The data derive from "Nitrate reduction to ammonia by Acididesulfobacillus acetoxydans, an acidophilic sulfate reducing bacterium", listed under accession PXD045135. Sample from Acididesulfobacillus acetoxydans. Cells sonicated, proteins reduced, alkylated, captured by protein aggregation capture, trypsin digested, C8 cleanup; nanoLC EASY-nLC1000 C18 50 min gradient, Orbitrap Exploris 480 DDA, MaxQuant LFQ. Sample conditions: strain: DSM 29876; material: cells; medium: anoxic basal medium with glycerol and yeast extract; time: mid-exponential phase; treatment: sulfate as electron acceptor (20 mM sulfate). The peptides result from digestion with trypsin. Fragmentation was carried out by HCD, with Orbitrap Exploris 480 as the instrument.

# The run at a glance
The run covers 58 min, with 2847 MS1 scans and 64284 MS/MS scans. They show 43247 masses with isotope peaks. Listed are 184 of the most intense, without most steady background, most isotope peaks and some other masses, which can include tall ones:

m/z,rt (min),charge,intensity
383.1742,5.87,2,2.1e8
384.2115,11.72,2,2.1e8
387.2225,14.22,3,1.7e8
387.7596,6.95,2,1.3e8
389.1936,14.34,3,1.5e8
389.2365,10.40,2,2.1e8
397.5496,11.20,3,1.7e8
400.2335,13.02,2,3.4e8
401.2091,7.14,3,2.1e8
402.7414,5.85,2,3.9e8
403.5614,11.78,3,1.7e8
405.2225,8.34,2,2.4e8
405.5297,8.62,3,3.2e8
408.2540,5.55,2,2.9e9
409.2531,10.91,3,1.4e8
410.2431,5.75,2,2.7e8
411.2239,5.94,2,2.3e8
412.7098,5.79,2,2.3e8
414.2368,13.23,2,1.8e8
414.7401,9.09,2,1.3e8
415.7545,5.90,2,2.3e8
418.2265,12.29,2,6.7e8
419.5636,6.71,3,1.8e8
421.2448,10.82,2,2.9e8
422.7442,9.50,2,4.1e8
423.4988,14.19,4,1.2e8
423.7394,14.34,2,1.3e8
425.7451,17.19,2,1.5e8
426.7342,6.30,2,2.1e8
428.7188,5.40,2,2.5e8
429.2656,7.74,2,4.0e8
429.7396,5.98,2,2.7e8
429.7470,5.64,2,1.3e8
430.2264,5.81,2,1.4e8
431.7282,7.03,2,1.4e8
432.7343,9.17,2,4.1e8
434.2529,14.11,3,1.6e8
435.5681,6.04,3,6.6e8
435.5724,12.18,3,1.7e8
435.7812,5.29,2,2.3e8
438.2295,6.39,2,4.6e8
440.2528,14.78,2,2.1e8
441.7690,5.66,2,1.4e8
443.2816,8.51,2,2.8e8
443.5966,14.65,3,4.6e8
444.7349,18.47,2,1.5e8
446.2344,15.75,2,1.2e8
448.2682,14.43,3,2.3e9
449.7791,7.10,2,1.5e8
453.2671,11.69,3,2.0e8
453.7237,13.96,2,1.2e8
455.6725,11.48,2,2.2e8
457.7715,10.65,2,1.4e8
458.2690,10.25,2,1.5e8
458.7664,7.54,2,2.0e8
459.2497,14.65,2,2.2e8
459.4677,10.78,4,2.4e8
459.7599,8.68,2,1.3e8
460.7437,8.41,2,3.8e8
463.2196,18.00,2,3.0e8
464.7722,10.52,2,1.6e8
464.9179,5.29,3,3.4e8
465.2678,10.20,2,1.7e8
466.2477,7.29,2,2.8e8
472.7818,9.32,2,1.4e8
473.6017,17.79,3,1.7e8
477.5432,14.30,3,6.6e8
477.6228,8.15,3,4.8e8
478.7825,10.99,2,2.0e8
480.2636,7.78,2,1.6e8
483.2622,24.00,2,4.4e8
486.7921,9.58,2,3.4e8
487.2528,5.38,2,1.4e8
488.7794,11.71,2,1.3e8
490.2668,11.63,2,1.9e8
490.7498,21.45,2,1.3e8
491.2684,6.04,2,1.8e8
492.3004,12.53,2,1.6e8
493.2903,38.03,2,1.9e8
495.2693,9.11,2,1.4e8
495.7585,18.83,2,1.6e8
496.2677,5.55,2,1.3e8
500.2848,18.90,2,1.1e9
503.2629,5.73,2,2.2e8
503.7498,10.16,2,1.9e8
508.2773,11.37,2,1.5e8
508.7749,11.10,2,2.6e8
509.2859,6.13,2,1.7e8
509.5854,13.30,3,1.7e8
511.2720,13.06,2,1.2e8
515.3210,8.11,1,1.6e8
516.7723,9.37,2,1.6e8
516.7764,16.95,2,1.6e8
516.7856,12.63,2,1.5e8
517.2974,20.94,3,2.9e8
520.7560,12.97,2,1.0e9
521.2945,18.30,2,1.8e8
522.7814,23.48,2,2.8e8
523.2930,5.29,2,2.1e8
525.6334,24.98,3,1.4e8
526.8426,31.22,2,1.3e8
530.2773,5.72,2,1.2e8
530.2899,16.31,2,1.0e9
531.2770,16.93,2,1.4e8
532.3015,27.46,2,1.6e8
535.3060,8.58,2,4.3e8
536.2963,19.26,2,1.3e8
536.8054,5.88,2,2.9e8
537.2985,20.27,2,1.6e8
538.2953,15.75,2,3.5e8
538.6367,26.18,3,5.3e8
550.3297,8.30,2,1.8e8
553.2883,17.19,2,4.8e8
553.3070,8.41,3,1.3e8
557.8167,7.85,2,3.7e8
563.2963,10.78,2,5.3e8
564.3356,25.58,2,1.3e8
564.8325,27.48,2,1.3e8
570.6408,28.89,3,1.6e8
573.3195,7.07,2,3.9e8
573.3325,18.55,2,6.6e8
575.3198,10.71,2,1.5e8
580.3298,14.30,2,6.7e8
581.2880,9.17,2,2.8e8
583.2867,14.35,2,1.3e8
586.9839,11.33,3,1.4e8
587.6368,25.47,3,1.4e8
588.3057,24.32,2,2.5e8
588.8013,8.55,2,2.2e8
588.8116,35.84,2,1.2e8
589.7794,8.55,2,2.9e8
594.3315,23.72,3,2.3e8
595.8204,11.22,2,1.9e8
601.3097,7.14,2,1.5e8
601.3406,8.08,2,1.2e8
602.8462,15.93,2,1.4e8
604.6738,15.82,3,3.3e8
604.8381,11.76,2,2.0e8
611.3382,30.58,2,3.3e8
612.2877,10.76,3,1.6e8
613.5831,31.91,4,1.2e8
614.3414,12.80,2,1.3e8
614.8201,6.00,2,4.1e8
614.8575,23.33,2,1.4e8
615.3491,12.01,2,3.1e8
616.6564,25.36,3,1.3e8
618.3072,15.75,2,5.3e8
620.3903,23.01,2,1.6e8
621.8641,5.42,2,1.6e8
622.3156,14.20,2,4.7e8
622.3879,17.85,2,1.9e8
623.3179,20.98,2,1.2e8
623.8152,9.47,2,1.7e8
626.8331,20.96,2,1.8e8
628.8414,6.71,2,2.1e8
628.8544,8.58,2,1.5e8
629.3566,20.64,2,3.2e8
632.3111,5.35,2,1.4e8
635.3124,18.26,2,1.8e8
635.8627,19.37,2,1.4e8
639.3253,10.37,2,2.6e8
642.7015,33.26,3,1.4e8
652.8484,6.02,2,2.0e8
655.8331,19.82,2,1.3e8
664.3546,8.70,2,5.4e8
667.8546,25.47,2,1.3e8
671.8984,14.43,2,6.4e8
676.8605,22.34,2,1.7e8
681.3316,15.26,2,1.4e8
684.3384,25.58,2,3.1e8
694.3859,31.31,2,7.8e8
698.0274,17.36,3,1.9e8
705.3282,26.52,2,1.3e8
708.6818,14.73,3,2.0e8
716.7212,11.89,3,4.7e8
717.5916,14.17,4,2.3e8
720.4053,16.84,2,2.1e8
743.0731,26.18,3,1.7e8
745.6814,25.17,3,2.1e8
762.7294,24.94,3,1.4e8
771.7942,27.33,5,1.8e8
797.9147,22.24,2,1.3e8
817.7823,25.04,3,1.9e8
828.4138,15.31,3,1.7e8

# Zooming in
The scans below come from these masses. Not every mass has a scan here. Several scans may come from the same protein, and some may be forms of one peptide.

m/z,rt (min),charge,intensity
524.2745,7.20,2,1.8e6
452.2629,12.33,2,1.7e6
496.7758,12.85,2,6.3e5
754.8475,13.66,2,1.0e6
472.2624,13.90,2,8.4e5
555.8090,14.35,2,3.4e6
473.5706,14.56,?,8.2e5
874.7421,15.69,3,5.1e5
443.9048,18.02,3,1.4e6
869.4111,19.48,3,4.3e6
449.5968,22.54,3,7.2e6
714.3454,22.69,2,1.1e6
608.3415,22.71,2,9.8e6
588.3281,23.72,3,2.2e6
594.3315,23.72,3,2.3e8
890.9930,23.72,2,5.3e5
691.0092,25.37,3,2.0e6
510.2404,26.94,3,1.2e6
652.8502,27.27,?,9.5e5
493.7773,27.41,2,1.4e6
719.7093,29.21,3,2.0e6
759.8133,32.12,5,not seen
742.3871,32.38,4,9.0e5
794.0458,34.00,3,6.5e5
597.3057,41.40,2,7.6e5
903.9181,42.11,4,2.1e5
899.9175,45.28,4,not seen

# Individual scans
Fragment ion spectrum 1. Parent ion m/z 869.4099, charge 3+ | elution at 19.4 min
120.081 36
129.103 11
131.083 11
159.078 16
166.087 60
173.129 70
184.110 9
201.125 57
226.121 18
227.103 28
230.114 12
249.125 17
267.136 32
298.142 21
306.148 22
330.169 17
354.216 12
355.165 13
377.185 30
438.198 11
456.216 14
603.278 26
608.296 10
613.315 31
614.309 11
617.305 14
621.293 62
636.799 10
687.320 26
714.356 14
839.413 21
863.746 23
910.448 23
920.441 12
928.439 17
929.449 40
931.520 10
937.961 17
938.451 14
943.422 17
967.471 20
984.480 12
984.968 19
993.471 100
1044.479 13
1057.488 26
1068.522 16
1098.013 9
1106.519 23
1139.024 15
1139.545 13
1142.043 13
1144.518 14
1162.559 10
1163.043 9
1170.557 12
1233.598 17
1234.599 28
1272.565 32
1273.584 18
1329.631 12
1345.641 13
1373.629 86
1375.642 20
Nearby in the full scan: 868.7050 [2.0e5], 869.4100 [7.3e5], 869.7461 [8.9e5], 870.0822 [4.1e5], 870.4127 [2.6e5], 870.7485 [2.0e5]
Fragment ions:
166.087 → y1
267.136 → y2
621.293 → y6
1233.598 → y11
617.305 → y11²⁺
1139.024 → y20²⁺
201.125 → b2
330.169 → b3
928.439 → b8
1057.488 → b9
1144.518 → b10
1272.565 → b11
636.799 → b11²⁺
1373.629 → b12
687.320 → b12²⁺
929.449 → b16²⁺
993.471 → b17²⁺
1106.519 → b19²⁺
1142.043 → b20²⁺
1170.557 → b21²⁺
249.125 → y2-H2O
306.148 → y3-H2O
377.185 → y4-H2O
603.278 → y6-H2O
608.296 → y11-H2O²⁺
456.216 → b8-NH3²⁺
920.441 → b16-H2O²⁺
984.480 → b17-H2O²⁺
984.968 → b17-NH3²⁺
1098.013 → b19-NH3²⁺
173.129 → a2
1345.641 → a12
863.746 → parent-NH3³⁺
131.083 → internal GT-CO
159.078 → internal GT
226.121 → internal PQ
227.103 → internal EP
230.114 → internal QT
298.142 → internal PEA
354.216 → internal PQK
355.165 → internal QPE
613.315 → internal PQKMQ
120.081 → imm F
Plausible peptides: {"SLEPERSEESQTPQKMQPEAGTF": "99%"}
Protein: Alpha,alpha-trehalose-phosphate synthase [UDP-forming] A (DEACI_1038, A0A8S0Y270)

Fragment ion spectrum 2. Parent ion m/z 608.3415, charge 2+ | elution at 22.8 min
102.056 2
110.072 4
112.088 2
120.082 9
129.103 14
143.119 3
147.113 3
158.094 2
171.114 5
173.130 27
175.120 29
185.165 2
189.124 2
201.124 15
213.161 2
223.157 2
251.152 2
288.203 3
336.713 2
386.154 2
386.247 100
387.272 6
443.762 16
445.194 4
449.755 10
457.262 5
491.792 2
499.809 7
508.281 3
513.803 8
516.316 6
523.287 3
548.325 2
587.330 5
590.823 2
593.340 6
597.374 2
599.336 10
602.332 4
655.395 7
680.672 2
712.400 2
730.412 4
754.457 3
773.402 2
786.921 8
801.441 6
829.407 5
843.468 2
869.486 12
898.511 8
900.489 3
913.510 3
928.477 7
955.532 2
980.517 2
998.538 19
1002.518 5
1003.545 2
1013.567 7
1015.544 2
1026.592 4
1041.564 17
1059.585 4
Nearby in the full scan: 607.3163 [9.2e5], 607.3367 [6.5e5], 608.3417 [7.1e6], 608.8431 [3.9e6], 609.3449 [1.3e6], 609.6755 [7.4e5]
Fragment ions:
175.120 → y1
288.203 → y2
387.272 → y3
516.316 → y4
336.713 → y5²⁺
386.247 → y6²⁺
443.762 → y7²⁺
508.281 → y8²⁺
201.124 → b2
445.194 → b4
829.407 → b7
928.477 → b8
1041.564 → b9
158.094 → y1-NH3
655.395 → y5-NH3
754.457 → y6-NH3
869.486 → y7-NH3
998.538 → y8-NH3
173.130 → a2
1013.567 → a9
599.336 → parent-H2O²⁺
185.165 → internal VL-CO
213.161 → internal VL
102.056 → imm E
112.088 → imm R-NH3
Plausible peptides: {"SLEDVREVLR": "99%"}
Protein: Imidazole glycerol phosphate synthase subunit HisF (hisF, A0A8S0Y3U1)

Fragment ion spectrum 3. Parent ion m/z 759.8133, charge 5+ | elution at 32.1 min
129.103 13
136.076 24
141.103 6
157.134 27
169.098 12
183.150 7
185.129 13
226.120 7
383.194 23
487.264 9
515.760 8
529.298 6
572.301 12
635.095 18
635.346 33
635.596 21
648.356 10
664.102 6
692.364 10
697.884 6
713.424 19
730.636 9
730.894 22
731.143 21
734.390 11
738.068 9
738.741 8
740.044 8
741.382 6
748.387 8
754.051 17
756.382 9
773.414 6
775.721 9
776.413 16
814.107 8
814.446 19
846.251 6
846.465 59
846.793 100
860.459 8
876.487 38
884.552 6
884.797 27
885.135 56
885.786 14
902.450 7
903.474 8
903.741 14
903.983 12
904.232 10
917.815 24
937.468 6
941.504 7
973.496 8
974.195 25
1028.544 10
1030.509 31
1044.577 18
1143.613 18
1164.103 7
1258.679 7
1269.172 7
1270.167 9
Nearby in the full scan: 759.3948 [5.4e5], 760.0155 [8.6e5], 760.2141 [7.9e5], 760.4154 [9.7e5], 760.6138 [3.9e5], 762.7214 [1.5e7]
Fragment ions:
773.414 → y6
902.450 → y7
973.496 → y8
1030.509 → y9
515.760 → y9²⁺
1143.613 → y10
572.301 → y10²⁺
734.390 → y13²⁺
738.068 → y20³⁺
1164.103 → y21²⁺
776.413 → y21³⁺
814.107 → y22³⁺
1269.172 → y23²⁺
846.465 → y23³⁺
917.815 → y25³⁺
185.129 → b2
713.424 → b7
876.487 → b8
487.264 → b9²⁺
1044.577 → b10
1258.679 → b12
941.504 → b27³⁺
756.382 → y6-NH3
157.134 → a2
141.103 → internal PA-CO
169.098 → internal PA
226.120 → internal PQ
383.194 → internal PAVD
136.076 → imm Y
814.446 → y22³⁺ iso1
846.793 → y23³⁺ iso1
Plausible peptides: {"AITEKGIYPAVDPLDSTSRILSPQVLGAEHYQVAR": "90%"}
Protein: ATP synthase subunit beta (atpD, A0A8S0XAE2)

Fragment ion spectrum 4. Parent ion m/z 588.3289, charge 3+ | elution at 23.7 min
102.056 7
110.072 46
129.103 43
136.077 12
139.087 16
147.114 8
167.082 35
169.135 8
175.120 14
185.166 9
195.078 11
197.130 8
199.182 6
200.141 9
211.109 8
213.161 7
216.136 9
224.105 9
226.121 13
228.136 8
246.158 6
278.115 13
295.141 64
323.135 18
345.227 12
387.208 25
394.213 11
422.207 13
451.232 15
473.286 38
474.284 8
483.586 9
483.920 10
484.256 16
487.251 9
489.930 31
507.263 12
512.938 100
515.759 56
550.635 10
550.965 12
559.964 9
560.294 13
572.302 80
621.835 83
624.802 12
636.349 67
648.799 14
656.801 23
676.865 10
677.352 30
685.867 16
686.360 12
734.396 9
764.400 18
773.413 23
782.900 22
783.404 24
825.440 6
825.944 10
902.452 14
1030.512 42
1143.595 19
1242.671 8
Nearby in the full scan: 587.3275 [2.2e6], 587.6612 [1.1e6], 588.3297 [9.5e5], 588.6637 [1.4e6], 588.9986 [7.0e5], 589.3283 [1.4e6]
Compared with scan 3, the neutral mass is about 2032.07 Da lighter. The peaks in common include that scan's y6, y7, y9, y9²⁺, y10, y10²⁺ and y13²⁺.
Fragment ions:
175.120 → y1
246.158 → y2
345.227 → y3
473.286 → y4
636.349 → y5
773.413 → y6
387.208 → y6²⁺
902.452 → y7
487.251 → y8²⁺
1030.512 → y9
515.759 → y9²⁺
1143.595 → y10
572.302 → y10²⁺
1242.671 → y11
621.835 → y11²⁺
685.867 → y12²⁺
734.396 → y13²⁺
489.930 → y13³⁺
512.938 → y14³⁺
825.440 → y15²⁺
550.635 → y15³⁺
676.865 → y12-H2O²⁺
677.352 → y12-NH3²⁺
199.182 → a2
139.087 → internal S[Dehydrated]P-CO
167.082 → internal S[Dehydrated]P
185.166 → internal VL-CO
200.141 → internal QV-CO
213.161 → internal VL
226.121 → internal PQ
228.136 → internal QV
295.141 → internal S[Dehydrated]PQ
394.213 → internal S[Dehydrated]PQV
102.056 → imm E
110.072 → imm H
136.077 → imm Y
550.965 → y15³⁺ iso1
825.944 → y15²⁺ iso1
Plausible peptides: {"ILS[Dehydrated]PQVLGAEHYQVAR": "85%"}
Protein: ATP synthase subunit beta (atpD, A0A8S0XAE2)

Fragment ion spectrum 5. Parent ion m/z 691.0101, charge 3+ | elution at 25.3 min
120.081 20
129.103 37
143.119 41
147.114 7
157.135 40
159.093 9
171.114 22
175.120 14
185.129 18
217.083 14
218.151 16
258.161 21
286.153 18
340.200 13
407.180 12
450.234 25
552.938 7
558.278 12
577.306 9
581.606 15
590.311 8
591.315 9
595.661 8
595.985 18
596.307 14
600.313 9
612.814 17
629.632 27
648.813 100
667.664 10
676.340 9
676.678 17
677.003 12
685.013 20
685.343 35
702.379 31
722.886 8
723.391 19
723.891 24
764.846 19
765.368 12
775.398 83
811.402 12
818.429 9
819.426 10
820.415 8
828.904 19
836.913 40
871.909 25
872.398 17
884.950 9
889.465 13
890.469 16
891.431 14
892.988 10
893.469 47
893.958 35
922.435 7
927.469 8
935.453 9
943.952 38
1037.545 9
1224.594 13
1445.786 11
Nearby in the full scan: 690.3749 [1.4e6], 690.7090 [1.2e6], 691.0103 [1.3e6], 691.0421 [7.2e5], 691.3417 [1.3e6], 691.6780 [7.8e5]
Fragment ions:
175.120 → y1
450.234 → y4
775.398 → y7
764.846 → y14²⁺
828.904 → y15²⁺
943.952 → y17²⁺
629.632 → y17³⁺
185.129 → b2
648.813 → b12²⁺
811.402 → b15²⁺
157.135 → a2
685.013 → parent-H2O³⁺
685.343 → parent-NH3³⁺
Plausible peptides: {"AITEKGIYPAVDPLDSTSR with a calcium ion in place of two protons (+37.947 Da) (unlocalised)": "40%"}
Protein: ATP synthase subunit beta (atpD, A0A8S0XAE2), if the peptide is right

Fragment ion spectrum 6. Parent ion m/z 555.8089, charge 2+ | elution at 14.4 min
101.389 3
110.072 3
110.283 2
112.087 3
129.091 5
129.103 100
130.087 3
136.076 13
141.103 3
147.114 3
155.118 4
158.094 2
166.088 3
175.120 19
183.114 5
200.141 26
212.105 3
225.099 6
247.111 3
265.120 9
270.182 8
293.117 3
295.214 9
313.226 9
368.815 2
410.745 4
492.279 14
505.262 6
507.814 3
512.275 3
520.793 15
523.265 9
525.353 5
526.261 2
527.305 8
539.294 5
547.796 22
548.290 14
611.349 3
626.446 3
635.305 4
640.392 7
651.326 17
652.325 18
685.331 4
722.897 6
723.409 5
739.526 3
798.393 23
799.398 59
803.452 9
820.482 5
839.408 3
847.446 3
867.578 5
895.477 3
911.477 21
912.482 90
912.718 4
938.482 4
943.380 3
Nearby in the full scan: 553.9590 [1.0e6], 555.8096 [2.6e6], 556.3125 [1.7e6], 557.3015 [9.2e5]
Fragment ions:
175.120 → y1
523.265 → y4
651.326 → y5
798.393 → y6
911.477 → y7
200.141 → b2
313.226 → b3
158.094 → y1-NH3
183.114 → b2-NH3
295.214 → b3-H2O
847.446 → b7-H2O
112.087 → imm R-NH3
136.076 → imm Y
Plausible peptides: {"AKLFQNYAR": "99%"}
Protein: Alpha,alpha-trehalose-phosphate synthase [UDP-forming] A (DEACI_1038, A0A8S0Y270)

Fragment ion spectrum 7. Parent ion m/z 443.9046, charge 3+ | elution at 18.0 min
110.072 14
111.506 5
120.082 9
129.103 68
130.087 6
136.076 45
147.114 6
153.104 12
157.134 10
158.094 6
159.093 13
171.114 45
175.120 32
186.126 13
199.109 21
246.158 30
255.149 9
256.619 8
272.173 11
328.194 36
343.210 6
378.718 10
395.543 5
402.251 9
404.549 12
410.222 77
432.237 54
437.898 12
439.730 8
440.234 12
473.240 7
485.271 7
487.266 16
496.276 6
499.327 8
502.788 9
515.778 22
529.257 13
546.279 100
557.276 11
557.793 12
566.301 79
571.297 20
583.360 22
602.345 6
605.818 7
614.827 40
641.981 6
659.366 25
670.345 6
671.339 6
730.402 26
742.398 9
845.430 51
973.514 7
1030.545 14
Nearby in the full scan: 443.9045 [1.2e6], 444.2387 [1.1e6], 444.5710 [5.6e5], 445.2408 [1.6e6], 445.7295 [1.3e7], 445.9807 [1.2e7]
Fragment ions:
175.120 → y1
246.158 → y2
432.237 → y3
546.279 → y4
659.366 → y5
730.402 → y6
845.430 → y7
973.514 → y8
487.266 → y8²⁺
1030.545 → y9
515.778 → y9²⁺
566.301 → y10²⁺
614.827 → y11²⁺
410.222 → y11³⁺
199.109 → b2
485.271 → b5
671.339 → b7
158.094 → y1-NH3
529.257 → y4-NH3
557.793 → y10-NH3²⁺
605.818 → y11-H2O²⁺
171.114 → a2
437.898 → parent-H2O³⁺
186.126 → internal GK
159.093 → imm W
Plausible peptides: {"TPTGKDALNWAR": "99%"}
Protein: Imidazole glycerol phosphate synthase subunit HisF (hisF, A0A8S0Y3U1)

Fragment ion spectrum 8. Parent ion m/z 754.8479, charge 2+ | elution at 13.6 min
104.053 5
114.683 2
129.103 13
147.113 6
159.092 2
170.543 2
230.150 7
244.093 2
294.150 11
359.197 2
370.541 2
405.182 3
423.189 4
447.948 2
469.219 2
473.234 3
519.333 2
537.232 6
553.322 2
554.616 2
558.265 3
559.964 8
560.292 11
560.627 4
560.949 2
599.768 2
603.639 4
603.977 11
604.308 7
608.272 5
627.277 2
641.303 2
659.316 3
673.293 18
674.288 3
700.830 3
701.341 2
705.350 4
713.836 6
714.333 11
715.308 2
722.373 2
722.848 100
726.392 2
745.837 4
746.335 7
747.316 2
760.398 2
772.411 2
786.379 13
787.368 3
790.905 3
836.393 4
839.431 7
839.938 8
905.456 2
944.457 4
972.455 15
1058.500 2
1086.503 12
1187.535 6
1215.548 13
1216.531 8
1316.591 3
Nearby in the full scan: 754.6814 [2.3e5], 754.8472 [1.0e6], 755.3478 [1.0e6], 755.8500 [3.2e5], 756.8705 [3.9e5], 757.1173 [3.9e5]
Fragment ions:
147.113 → y1
294.150 → y2
423.189 → y3
537.232 → y4
836.393 → y6
558.265 → b5
673.293 → b6
786.379 → b7
972.455 → b8
1086.503 → b9
1215.548 → b10
608.272 → b10²⁺
129.103 → y1-H2O
230.150 → y2-CH4SO
405.182 → y3-H2O
473.234 → y4-CH4SO
659.316 → y5-CH4SO
1187.535 → y10-CH4SO
599.768 → b10-NH3²⁺
359.197 → a3
944.457 → a8
1058.500 → a9
722.848 → parent-CH4SO²⁺
745.837 → parent-H2O²⁺
746.335 → parent-NH3²⁺
104.053 → imm M
159.092 → imm W
Plausible peptides: {"TREGNDLWNEM[Oxidation]K": "99%"}
Protein: ATP synthase subunit beta (atpD, A0A8S0XAE2)

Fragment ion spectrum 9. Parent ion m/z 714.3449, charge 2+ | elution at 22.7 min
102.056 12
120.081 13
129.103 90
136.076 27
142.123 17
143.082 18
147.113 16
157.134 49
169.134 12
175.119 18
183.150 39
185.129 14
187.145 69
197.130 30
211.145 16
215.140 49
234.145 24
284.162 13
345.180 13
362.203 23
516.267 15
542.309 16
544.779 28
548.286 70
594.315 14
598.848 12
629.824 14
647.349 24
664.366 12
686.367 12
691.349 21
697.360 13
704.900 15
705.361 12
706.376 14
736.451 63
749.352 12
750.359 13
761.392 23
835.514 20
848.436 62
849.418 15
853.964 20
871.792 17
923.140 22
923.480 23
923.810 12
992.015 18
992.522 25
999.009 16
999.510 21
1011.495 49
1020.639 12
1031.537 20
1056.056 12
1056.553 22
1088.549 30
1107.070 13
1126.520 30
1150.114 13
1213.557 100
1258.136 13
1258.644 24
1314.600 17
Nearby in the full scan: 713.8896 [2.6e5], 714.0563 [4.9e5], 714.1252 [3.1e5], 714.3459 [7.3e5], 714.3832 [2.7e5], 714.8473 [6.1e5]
Fragment ions:
147.113 → y1
234.145 → y2
362.203 → y3
548.286 → y4
647.349 → y5
761.392 → y6
848.436 → y7
1011.495 → y8
1126.520 → y9
1213.557 → y10
1314.600 → y11
215.140 → b2
129.103 → y1-H2O
345.180 → y3-NH3
197.130 → b2-H2O
284.162 → b3-H2O
187.145 → a2
136.076 → imm Y
Plausible peptides: {"LTSDYSNVWQSK": "99%"}
Protein: Alpha,alpha-trehalose-phosphate synthase [UDP-forming] A (DEACI_1038, A0A8S0Y270)

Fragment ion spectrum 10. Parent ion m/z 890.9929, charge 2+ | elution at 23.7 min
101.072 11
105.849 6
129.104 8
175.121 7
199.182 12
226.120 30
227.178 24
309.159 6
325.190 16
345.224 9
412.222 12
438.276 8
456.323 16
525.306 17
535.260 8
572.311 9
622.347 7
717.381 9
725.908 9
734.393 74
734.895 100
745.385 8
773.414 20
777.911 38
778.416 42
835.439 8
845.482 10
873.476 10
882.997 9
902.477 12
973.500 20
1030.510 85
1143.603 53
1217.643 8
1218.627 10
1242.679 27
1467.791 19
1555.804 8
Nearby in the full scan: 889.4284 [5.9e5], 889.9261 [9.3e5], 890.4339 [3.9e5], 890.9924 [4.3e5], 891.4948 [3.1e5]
Relative to scan 4, this peptide measures about 18.01 Da heavier. Recurring here: that scan's y1, y3, y6, y9, y10, y10²⁺, y11 and y13²⁺.
Fragment ions:
175.121 → y1
345.224 → y3
773.414 → y6
973.500 → y8
1030.510 → y9
1143.603 → y10
572.311 → y10²⁺
1242.679 → y11
1467.791 → y13
734.393 → y13²⁺
777.911 → y14²⁺
227.178 → b2
199.182 → a2
226.120 → internal PQ
325.190 → internal PQV
412.222 → internal SPQV
438.276 → internal PQVL
101.072 → imm Q
734.895 → y13²⁺ iso1
778.416 → y14²⁺ iso1
Plausible peptides: {"ILSPQVLGAEHYQVAR": "99%"}
Protein: ATP synthase subunit beta (atpD, A0A8S0XAE2)

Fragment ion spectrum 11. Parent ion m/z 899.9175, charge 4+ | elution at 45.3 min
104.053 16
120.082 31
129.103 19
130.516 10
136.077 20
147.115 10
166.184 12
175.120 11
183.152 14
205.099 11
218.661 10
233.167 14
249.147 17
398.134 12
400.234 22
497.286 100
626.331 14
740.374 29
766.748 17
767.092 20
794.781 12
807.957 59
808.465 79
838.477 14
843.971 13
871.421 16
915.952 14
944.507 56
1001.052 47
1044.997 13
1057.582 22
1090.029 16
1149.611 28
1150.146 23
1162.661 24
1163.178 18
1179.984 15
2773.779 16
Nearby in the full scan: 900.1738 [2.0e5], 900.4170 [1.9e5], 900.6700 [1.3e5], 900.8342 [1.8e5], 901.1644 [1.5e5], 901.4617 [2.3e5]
Fragment ions:
175.120 → y1
400.234 → y4
497.286 → y5
249.147 → y5²⁺
626.331 → y6
740.374 → y7
871.421 → y8
398.134 → b4-H2O
104.053 → imm M
120.082 → imm F
Plausible peptides: {"EGNDLWNEMKESGVIDKMSMVFGQMNEPPGAR": "60%"}
Protein: ATP synthase subunit beta (atpD, A0A8S0XAE2), if the peptide is right

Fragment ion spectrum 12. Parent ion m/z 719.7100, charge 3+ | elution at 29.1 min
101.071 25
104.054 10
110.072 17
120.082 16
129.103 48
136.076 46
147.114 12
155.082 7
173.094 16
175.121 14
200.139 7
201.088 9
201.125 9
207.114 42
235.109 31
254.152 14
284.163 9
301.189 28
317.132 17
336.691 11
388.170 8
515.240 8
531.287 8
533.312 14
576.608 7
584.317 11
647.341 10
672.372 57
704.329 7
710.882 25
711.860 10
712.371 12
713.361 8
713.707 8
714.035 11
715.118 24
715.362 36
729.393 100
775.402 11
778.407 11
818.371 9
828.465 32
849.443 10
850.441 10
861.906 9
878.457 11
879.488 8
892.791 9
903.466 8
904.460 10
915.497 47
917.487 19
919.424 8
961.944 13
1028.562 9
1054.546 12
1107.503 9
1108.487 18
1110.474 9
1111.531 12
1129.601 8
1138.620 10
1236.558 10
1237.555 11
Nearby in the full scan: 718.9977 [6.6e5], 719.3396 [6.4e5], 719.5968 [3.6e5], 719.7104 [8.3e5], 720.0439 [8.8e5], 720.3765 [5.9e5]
Fragment ions:
175.121 → y1
672.372 → y6
336.691 → y6²⁺
729.393 → y7
828.465 → y8
915.497 → y9
317.132 → b3
388.170 → b4
712.371 → y7-NH3
1111.531 → b12-H2O
713.707 → parent-H2O³⁺
714.035 → parent-NH3³⁺
254.152 → internal VGP
101.071 → imm Q
104.054 → imm M
Plausible peptides: {"GMQATNTGGPITISVGPETLGR": "90%"}
Protein: ATP synthase subunit beta (atpD, A0A8S0XAE2)

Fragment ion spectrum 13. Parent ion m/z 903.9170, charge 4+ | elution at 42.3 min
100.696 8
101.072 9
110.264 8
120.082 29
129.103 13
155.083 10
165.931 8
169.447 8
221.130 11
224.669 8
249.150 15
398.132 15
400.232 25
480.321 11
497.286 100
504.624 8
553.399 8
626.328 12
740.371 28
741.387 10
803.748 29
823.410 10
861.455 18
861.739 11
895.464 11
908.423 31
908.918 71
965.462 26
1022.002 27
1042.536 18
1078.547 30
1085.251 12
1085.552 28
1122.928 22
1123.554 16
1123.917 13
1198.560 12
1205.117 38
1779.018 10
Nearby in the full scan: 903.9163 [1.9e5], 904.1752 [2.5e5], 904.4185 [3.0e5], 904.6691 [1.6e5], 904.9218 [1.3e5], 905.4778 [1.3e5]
Fragment ions:
400.232 → y4
497.286 → y5
626.328 → y6
740.371 → y7
1198.560 → y22²⁺
398.132 → b4-H2O
101.072 → imm Q
120.082 → imm F
Plausible peptides: {"EGNDLWNEMKESGVIDKMSM[Oxidation]VFGQMNEPPGAR": "20%", "EGNDLWNEMKESGVIDKMSMVFGQM[Oxidation]NEPPGAR": "20%", "EGNDLWNEMKESGVIDKM[Oxidation]SMVFGQMNEPPGAR": "15%"}
Protein: ATP synthase subunit beta (atpD, A0A8S0XAE2), if the peptide is right

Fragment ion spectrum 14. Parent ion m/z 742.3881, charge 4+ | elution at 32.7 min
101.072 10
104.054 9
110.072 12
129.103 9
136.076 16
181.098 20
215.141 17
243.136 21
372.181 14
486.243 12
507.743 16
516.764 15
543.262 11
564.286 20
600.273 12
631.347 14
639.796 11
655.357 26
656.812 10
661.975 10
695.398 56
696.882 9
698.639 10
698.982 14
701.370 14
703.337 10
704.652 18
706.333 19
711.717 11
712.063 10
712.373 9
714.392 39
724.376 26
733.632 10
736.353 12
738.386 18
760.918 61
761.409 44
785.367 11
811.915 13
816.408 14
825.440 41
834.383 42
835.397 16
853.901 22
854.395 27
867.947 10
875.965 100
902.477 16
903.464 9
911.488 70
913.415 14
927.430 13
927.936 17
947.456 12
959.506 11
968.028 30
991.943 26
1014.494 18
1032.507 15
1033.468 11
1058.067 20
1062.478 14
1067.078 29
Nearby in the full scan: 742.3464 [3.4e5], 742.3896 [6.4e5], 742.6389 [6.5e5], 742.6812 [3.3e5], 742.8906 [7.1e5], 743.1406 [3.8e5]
Fragment ions:
695.398 → y12²⁺
760.918 → y13²⁺
825.440 → y14²⁺
875.965 → y15²⁺
911.488 → y16²⁺
968.028 → y17²⁺
1067.078 → y19²⁺
711.717 → y19³⁺
486.243 → b5
543.262 → b6
706.333 → b7
834.383 → b8
129.103 → y1-H2O
902.477 → y16-H2O²⁺
959.506 → y17-NH3²⁺
1058.067 → y19-H2O²⁺
215.141 → internal TL
101.072 → imm Q
104.054 → imm M
136.076 → imm Y
Plausible peptides: {"MPSAVGYQPTLATEMGTLQERITSTRK": "90%"}
Protein: ATP synthase subunit beta (atpD, A0A8S0XAE2)
Likely co-fragmented peptide: IEEFHQEIHDMDEHLFR (3+), giving b2 243.136, b3 372.181, y6 816.408, b7 913.415, y8 1062.478

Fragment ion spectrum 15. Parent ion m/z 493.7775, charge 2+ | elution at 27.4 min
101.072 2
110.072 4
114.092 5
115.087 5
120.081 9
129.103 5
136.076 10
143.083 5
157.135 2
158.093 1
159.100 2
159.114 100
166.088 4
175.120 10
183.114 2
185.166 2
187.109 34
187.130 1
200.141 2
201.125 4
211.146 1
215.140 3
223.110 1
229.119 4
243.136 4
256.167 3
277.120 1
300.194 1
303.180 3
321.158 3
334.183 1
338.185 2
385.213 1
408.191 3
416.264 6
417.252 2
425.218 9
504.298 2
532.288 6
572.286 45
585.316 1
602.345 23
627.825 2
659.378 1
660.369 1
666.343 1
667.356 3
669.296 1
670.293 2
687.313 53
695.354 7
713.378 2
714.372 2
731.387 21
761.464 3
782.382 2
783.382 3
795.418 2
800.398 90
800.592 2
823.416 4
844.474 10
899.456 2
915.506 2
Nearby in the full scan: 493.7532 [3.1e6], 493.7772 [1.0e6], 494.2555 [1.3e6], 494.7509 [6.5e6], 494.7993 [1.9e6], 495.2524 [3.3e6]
Fragment ions:
175.120 → y1
303.180 → y2
416.264 → y3
602.345 → y4
731.387 → y5
844.474 → y6
915.506 → y7
143.083 → b2
256.167 → b3
385.213 → b4
158.093 → y1-NH3
585.316 → y4-NH3
713.378 → y5-H2O
115.087 → a2
101.072 → imm Q
Plausible peptides: {"AALEWLQR": "99%"}
Protein: Alpha,alpha-trehalose-phosphate synthase [UDP-forming] A (DEACI_1038, A0A8S0Y270)
Likely co-fragmented peptide: SVLDFSYR (2+), giving b2 187.109, b3 300.194, y2 338.185, y3 425.218, y4 572.286, y5 687.313, y6 800.398

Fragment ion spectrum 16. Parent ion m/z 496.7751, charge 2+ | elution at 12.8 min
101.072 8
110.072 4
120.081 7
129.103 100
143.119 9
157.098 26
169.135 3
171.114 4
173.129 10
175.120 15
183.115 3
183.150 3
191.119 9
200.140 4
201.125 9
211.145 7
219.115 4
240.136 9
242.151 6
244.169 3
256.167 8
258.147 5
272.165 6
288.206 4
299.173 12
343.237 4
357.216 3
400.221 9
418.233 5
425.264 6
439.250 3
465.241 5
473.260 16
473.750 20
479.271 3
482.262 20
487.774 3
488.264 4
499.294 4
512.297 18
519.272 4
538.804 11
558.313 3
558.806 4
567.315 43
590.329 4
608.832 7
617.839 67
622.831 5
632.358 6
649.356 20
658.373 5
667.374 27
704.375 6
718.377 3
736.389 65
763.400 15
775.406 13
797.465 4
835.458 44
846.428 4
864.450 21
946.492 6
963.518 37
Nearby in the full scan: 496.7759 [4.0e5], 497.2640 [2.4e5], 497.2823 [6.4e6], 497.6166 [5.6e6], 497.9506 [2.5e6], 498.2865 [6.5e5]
Fragment ions:
175.120 → y1
519.272 → y4
632.358 → y5
763.400 → y6
864.450 → y7
487.774 → parent-H2O²⁺
488.264 → parent-NH3²⁺
Plausible peptides: {"KTMINMVR": "90%"}
Protein: Imidazole glycerol phosphate synthase subunit HisF (hisF, A0A8S0Y3U1)
Likely co-fragmented peptide: GVVTGIQVSHSHIR (3+), giving b2 157.098, b3 256.167, y2 288.206, b4 357.216, y3 425.264, y4 512.297, y5 649.356, y6 736.389, y7 835.458, y8 963.518

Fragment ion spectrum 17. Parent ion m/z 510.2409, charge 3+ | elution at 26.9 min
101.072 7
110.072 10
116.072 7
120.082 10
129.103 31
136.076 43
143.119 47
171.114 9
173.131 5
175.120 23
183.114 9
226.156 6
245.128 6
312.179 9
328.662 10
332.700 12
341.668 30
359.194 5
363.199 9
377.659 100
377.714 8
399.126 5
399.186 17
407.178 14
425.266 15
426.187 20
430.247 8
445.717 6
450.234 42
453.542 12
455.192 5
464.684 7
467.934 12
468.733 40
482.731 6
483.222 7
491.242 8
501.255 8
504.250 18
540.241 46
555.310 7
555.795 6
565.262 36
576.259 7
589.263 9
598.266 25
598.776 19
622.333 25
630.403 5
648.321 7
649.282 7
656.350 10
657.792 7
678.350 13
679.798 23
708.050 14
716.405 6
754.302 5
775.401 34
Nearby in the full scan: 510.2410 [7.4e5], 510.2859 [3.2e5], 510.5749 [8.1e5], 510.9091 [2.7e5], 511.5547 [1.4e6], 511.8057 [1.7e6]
Fragment ions:
175.120 → y1
363.199 → y3
450.234 → y4
565.262 → y5
678.350 → y6
775.401 → y7
464.684 → y8²⁺
598.266 → y11²⁺
399.186 → y11³⁺
679.798 → y12²⁺
171.114 → b2
754.302 → b7
245.128 → y2-NH3
589.263 → y11-H2O²⁺
143.119 → a2
136.076 → imm Y
Plausible peptides: {"GIYPAVDPLDSTSR + a calcium ion in place of two protons (+37.947 Da) (site open)": "90%"}
Protein: ATP synthase subunit beta (atpD, A0A8S0XAE2)

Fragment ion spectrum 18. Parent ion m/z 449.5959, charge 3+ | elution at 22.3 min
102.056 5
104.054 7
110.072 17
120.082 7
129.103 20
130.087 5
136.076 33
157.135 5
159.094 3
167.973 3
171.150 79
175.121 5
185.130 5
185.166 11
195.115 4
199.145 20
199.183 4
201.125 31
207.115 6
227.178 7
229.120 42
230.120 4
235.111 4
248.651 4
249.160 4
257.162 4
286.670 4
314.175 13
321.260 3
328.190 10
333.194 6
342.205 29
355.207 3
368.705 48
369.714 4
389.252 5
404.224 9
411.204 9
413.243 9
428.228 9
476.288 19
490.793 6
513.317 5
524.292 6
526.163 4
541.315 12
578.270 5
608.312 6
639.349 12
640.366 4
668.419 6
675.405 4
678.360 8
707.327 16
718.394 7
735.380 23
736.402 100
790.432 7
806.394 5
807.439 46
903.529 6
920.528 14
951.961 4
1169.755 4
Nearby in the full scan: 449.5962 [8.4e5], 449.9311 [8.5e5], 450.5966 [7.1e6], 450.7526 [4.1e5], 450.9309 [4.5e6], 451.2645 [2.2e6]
Fragment ions:
389.252 → y4
476.288 → y5
639.349 → y6
736.402 → y7
368.705 → y7²⁺
807.439 → y8
404.224 → y8²⁺
920.528 → y9
199.145 → b2
314.175 → b3
129.103 → y1-H2O
130.087 → y1-NH3
718.394 → y7-H2O
171.150 → a2
157.135 → internal LA-CO
185.130 → internal LA
199.183 → internal LL-CO
201.125 → internal DL-CO
227.178 → internal LL
229.120 → internal DL
328.190 → internal VDL
342.205 → internal DLL
413.243 → internal DLLA
136.076 → imm Y
Plausible peptides: {"VVDLLAPYSKGGK": "99%"}
Protein: ATP synthase subunit beta (atpD, A0A8S0XAE2)

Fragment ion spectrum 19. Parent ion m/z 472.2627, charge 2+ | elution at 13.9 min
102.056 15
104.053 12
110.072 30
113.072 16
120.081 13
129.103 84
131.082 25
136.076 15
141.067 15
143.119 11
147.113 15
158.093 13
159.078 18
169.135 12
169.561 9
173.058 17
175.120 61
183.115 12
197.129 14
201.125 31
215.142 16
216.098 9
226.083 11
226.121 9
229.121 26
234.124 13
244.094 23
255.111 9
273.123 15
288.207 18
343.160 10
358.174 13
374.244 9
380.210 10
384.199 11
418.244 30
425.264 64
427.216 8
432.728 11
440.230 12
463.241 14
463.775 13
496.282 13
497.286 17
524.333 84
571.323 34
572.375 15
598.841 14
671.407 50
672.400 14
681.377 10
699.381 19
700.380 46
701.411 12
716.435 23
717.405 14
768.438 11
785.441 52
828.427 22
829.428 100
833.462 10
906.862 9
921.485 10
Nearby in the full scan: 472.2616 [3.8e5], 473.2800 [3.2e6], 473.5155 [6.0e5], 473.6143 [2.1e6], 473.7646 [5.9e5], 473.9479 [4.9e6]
Fragment ions:
175.120 → y1
288.207 → y2
425.264 → y3
524.333 → y4
671.407 → y5
785.441 → y6
159.078 → b2
273.123 → b3
158.093 → y1-NH3
141.067 → b2-H2O
255.111 → b3-H2O
131.082 → a2
110.072 → imm H
120.081 → imm F
Plausible peptides: {"GTNFVHLR": "99%"}
Protein: Imidazole glycerol phosphate synthase subunit HisF (hisF, A0A8S0Y3U1)

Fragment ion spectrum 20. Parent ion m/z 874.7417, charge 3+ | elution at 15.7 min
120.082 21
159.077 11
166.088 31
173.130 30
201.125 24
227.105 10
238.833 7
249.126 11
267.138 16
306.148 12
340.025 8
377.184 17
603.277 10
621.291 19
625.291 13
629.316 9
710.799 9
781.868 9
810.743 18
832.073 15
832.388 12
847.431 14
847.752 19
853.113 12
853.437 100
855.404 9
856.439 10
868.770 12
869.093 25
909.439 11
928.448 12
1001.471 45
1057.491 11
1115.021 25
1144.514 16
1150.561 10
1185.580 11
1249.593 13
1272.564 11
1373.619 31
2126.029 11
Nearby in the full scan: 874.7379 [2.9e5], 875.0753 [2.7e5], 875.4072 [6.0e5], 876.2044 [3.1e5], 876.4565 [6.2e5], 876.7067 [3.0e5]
Relative to scan 1, this peptide measures about 16.00 Da heavier. Shared peaks include that scan's b8, b9, b10, b11, b12, y1, y2 and y6. Moved by the same mass, divided by the ion's charge: that scan's b17²⁺ to 1001.471, y11 to 1249.593, y11²⁺ to 625.291.
Fragment ions:
166.088 → y1
267.138 → y2
621.291 → y6
1249.593 → y11
625.291 → y11²⁺
201.125 → b2
928.448 → b8
1057.491 → b9
1144.514 → b10
1272.564 → b11
1373.619 → b12
1001.471 → b17²⁺
249.126 → y2-H2O
306.148 → y3-H2O
377.184 → y4-H2O
603.277 → y6-H2O
832.388 → y8-CH4SO
855.404 → b15-NH3²⁺
173.130 → a2
159.077 → internal GT
227.105 → internal EP
629.316 → internal PQKM[Oxidation]Q
120.082 → imm F
Plausible peptides: {"SLEPERSEESQTPQKM[Oxidation]QPEAGTF": "90%"}
Protein: Alpha,alpha-trehalose-phosphate synthase [UDP-forming] A (DEACI_1038, A0A8S0Y270)

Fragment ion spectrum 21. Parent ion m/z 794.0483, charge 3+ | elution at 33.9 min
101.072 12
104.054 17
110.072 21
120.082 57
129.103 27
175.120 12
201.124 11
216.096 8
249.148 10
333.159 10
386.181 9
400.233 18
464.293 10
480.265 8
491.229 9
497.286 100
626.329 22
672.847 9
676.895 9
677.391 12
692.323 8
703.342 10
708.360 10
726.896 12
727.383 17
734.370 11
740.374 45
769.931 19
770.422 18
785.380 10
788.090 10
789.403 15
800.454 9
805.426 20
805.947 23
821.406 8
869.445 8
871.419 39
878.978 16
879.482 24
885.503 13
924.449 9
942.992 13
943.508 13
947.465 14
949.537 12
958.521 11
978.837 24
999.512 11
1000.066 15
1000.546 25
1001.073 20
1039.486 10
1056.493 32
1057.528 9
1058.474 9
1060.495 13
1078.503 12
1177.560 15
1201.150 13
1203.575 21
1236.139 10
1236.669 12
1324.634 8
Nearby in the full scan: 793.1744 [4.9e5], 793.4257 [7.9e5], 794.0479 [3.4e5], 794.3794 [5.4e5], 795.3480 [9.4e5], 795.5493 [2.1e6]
Fragment ions:
175.120 → y1
400.233 → y4
497.286 → y5
249.148 → y5²⁺
626.329 → y6
740.374 → y7
871.419 → y8
1056.493 → y10
1203.575 → y11
947.465 → b9
1078.503 → b10
1177.560 → b11
1324.634 → b12
1039.486 → b19²⁺
480.265 → y5-NH3
491.229 → y9-H2O²⁺
1060.495 → b10-H2O
333.159 → internal FGQ
101.072 → imm Q
104.054 → imm M
120.082 → imm F
Plausible peptides: {"ESGVIDKMSMVFGQMNEPPGAR": "99%"}
Protein: ATP synthase subunit beta (atpD, A0A8S0XAE2)

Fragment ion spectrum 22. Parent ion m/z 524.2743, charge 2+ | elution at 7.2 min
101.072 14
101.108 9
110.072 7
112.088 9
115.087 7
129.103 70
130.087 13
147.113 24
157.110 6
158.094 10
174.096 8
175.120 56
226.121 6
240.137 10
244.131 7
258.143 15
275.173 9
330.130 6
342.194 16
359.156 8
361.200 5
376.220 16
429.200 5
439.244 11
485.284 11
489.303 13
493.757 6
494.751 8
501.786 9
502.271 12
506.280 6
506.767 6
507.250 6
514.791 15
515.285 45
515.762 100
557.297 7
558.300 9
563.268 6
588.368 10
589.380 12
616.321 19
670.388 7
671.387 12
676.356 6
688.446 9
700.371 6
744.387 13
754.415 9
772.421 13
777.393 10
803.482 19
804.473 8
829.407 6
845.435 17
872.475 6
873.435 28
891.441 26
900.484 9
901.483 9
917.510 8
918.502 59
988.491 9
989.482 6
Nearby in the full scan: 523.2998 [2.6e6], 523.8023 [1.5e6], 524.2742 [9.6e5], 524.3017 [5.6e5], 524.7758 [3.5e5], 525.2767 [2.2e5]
Fragment ions:
175.120 → y1
563.268 → y4
676.356 → y5
777.393 → y6
891.441 → y7
485.284 → b4
616.321 → b5
744.387 → b6
873.435 → b7
157.110 → y1-H2O
158.094 → y1-NH3
845.435 → a7
515.762 → parent-NH3²⁺
101.072 → imm Q
112.088 → imm R-NH3
Plausible peptides: {"RNTLMQER": "99%"}
Protein: Alpha,alpha-trehalose-phosphate synthase [UDP-forming] A (DEACI_1038, A0A8S0Y270)
Likely co-fragmented peptide: KDDVVLTQK (2+), giving y1 147.113, b2 244.131, y2 275.173, b3 359.156, y3 376.220, y4 489.303, b5 557.297

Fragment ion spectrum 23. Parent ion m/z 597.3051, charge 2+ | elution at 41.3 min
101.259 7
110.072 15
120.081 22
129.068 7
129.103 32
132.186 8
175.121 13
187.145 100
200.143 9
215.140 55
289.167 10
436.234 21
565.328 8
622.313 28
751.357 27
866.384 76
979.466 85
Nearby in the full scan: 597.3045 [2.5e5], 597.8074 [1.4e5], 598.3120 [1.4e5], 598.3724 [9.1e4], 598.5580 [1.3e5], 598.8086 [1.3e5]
Fragment ions:
175.121 → y1
289.167 → y3
436.234 → y4
622.313 → y5
751.357 → y6
866.384 → y7
979.466 → y8
215.140 → b2
187.145 → a2
120.081 → imm F
Plausible peptides: {"TLLDEWFGGR": "99%"}
Protein: Alpha,alpha-trehalose-phosphate synthase [UDP-forming] A (DEACI_1038, A0A8S0Y270)

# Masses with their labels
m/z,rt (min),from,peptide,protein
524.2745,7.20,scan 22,RNTLMQER,"Alpha,alpha-trehalose-phosphate synthase [UDP-forming] A (A0A8S0Y270)"
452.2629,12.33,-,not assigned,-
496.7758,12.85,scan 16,KTMINMVR,hisF
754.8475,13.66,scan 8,TREGNDLWNEM[Oxidation]K,atpD
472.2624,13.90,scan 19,GTNFVHLR,hisF
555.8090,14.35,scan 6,AKLFQNYAR,"Alpha,alpha-trehalose-phosphate synthase [UDP-forming] A (A0A8S0Y270)"
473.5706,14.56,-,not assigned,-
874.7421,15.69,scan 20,SLEPERSEESQTPQKM[Oxidation]QPEAGTF,"Alpha,alpha-trehalose-phosphate synthase [UDP-forming] A (A0A8S0Y270)"
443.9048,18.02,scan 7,TPTGKDALNWAR,hisF
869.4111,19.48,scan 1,SLEPERSEESQTPQKMQPEAGTF,"Alpha,alpha-trehalose-phosphate synthase [UDP-forming] A (A0A8S0Y270)"
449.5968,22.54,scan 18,VVDLLAPYSKGGK,atpD
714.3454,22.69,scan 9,LTSDYSNVWQSK,"Alpha,alpha-trehalose-phosphate synthase [UDP-forming] A (A0A8S0Y270)"
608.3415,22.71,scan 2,SLEDVREVLR,hisF
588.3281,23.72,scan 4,ILS[Dehydrated]PQVLGAEHYQVAR,atpD
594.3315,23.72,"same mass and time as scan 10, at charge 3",ILSPQVLGAEHYQVAR,atpD
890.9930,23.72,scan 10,ILSPQVLGAEHYQVAR,atpD
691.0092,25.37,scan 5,AITEKGIYPAVDPLDSTSR + a calcium ion in place of two protons (+37.947 Da) (site open) (only a guess),"atpD, if the peptide is right"
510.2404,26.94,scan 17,GIYPAVDPLDSTSR with a calcium ion in place of two protons (+37.947 Da) (unlocalised),atpD
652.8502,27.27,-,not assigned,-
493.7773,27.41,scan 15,AALEWLQR,"Alpha,alpha-trehalose-phosphate synthase [UDP-forming] A (A0A8S0Y270)"
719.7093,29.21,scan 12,GMQATNTGGPITISVGPETLGR,atpD
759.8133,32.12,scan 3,AITEKGIYPAVDPLDSTSRILSPQVLGAEHYQVAR,atpD
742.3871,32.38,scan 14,MPSAVGYQPTLATEMGTLQERITSTRK,atpD
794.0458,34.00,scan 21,ESGVIDKMSMVFGQMNEPPGAR,atpD
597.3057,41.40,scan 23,TLLDEWFGGR,"Alpha,alpha-trehalose-phosphate synthase [UDP-forming] A (A0A8S0Y270)"
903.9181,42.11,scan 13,EGNDLWNEMKESGVIDKMSM[Oxidation]VFGQMNEPPGAR (only a guess),"atpD, if the peptide is right"
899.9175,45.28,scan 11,EGNDLWNEMKESGVIDKMSMVFGQMNEPPGAR (uncertain),"atpD, if the peptide is right"

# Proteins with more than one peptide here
- Scans 1, 6, 9, 15, 20, 22 and 23: 6 peptides of Alpha,alpha-trehalose-phosphate synthase [UDP-forming] A (DEACI_1038, A0A8S0Y270). These scans cover residues 444-451, 501-509, 563-572, 594-605, 682-689 and 743-765 of its 765 residues.
- Scans 2, 7, 16 and 19: 4 peptides of Imidazole glycerol phosphate synthase subunit HisF (hisF, A0A8S0Y3U1). These scans cover residues 20-27, 60-67, 85-94 and 148-159 of its 258 residues.
- Scans 3, 4, 8, 10, 12, 14, 17, 18 and 21: 8 peptides of ATP synthase subunit beta (atpD, A0A8S0XAE2). These scans cover residues 68-89, 135-147, 186-219, 265-291 and 328-362 of its 465 residues. Scans 5, 11 and 13 may belong here too.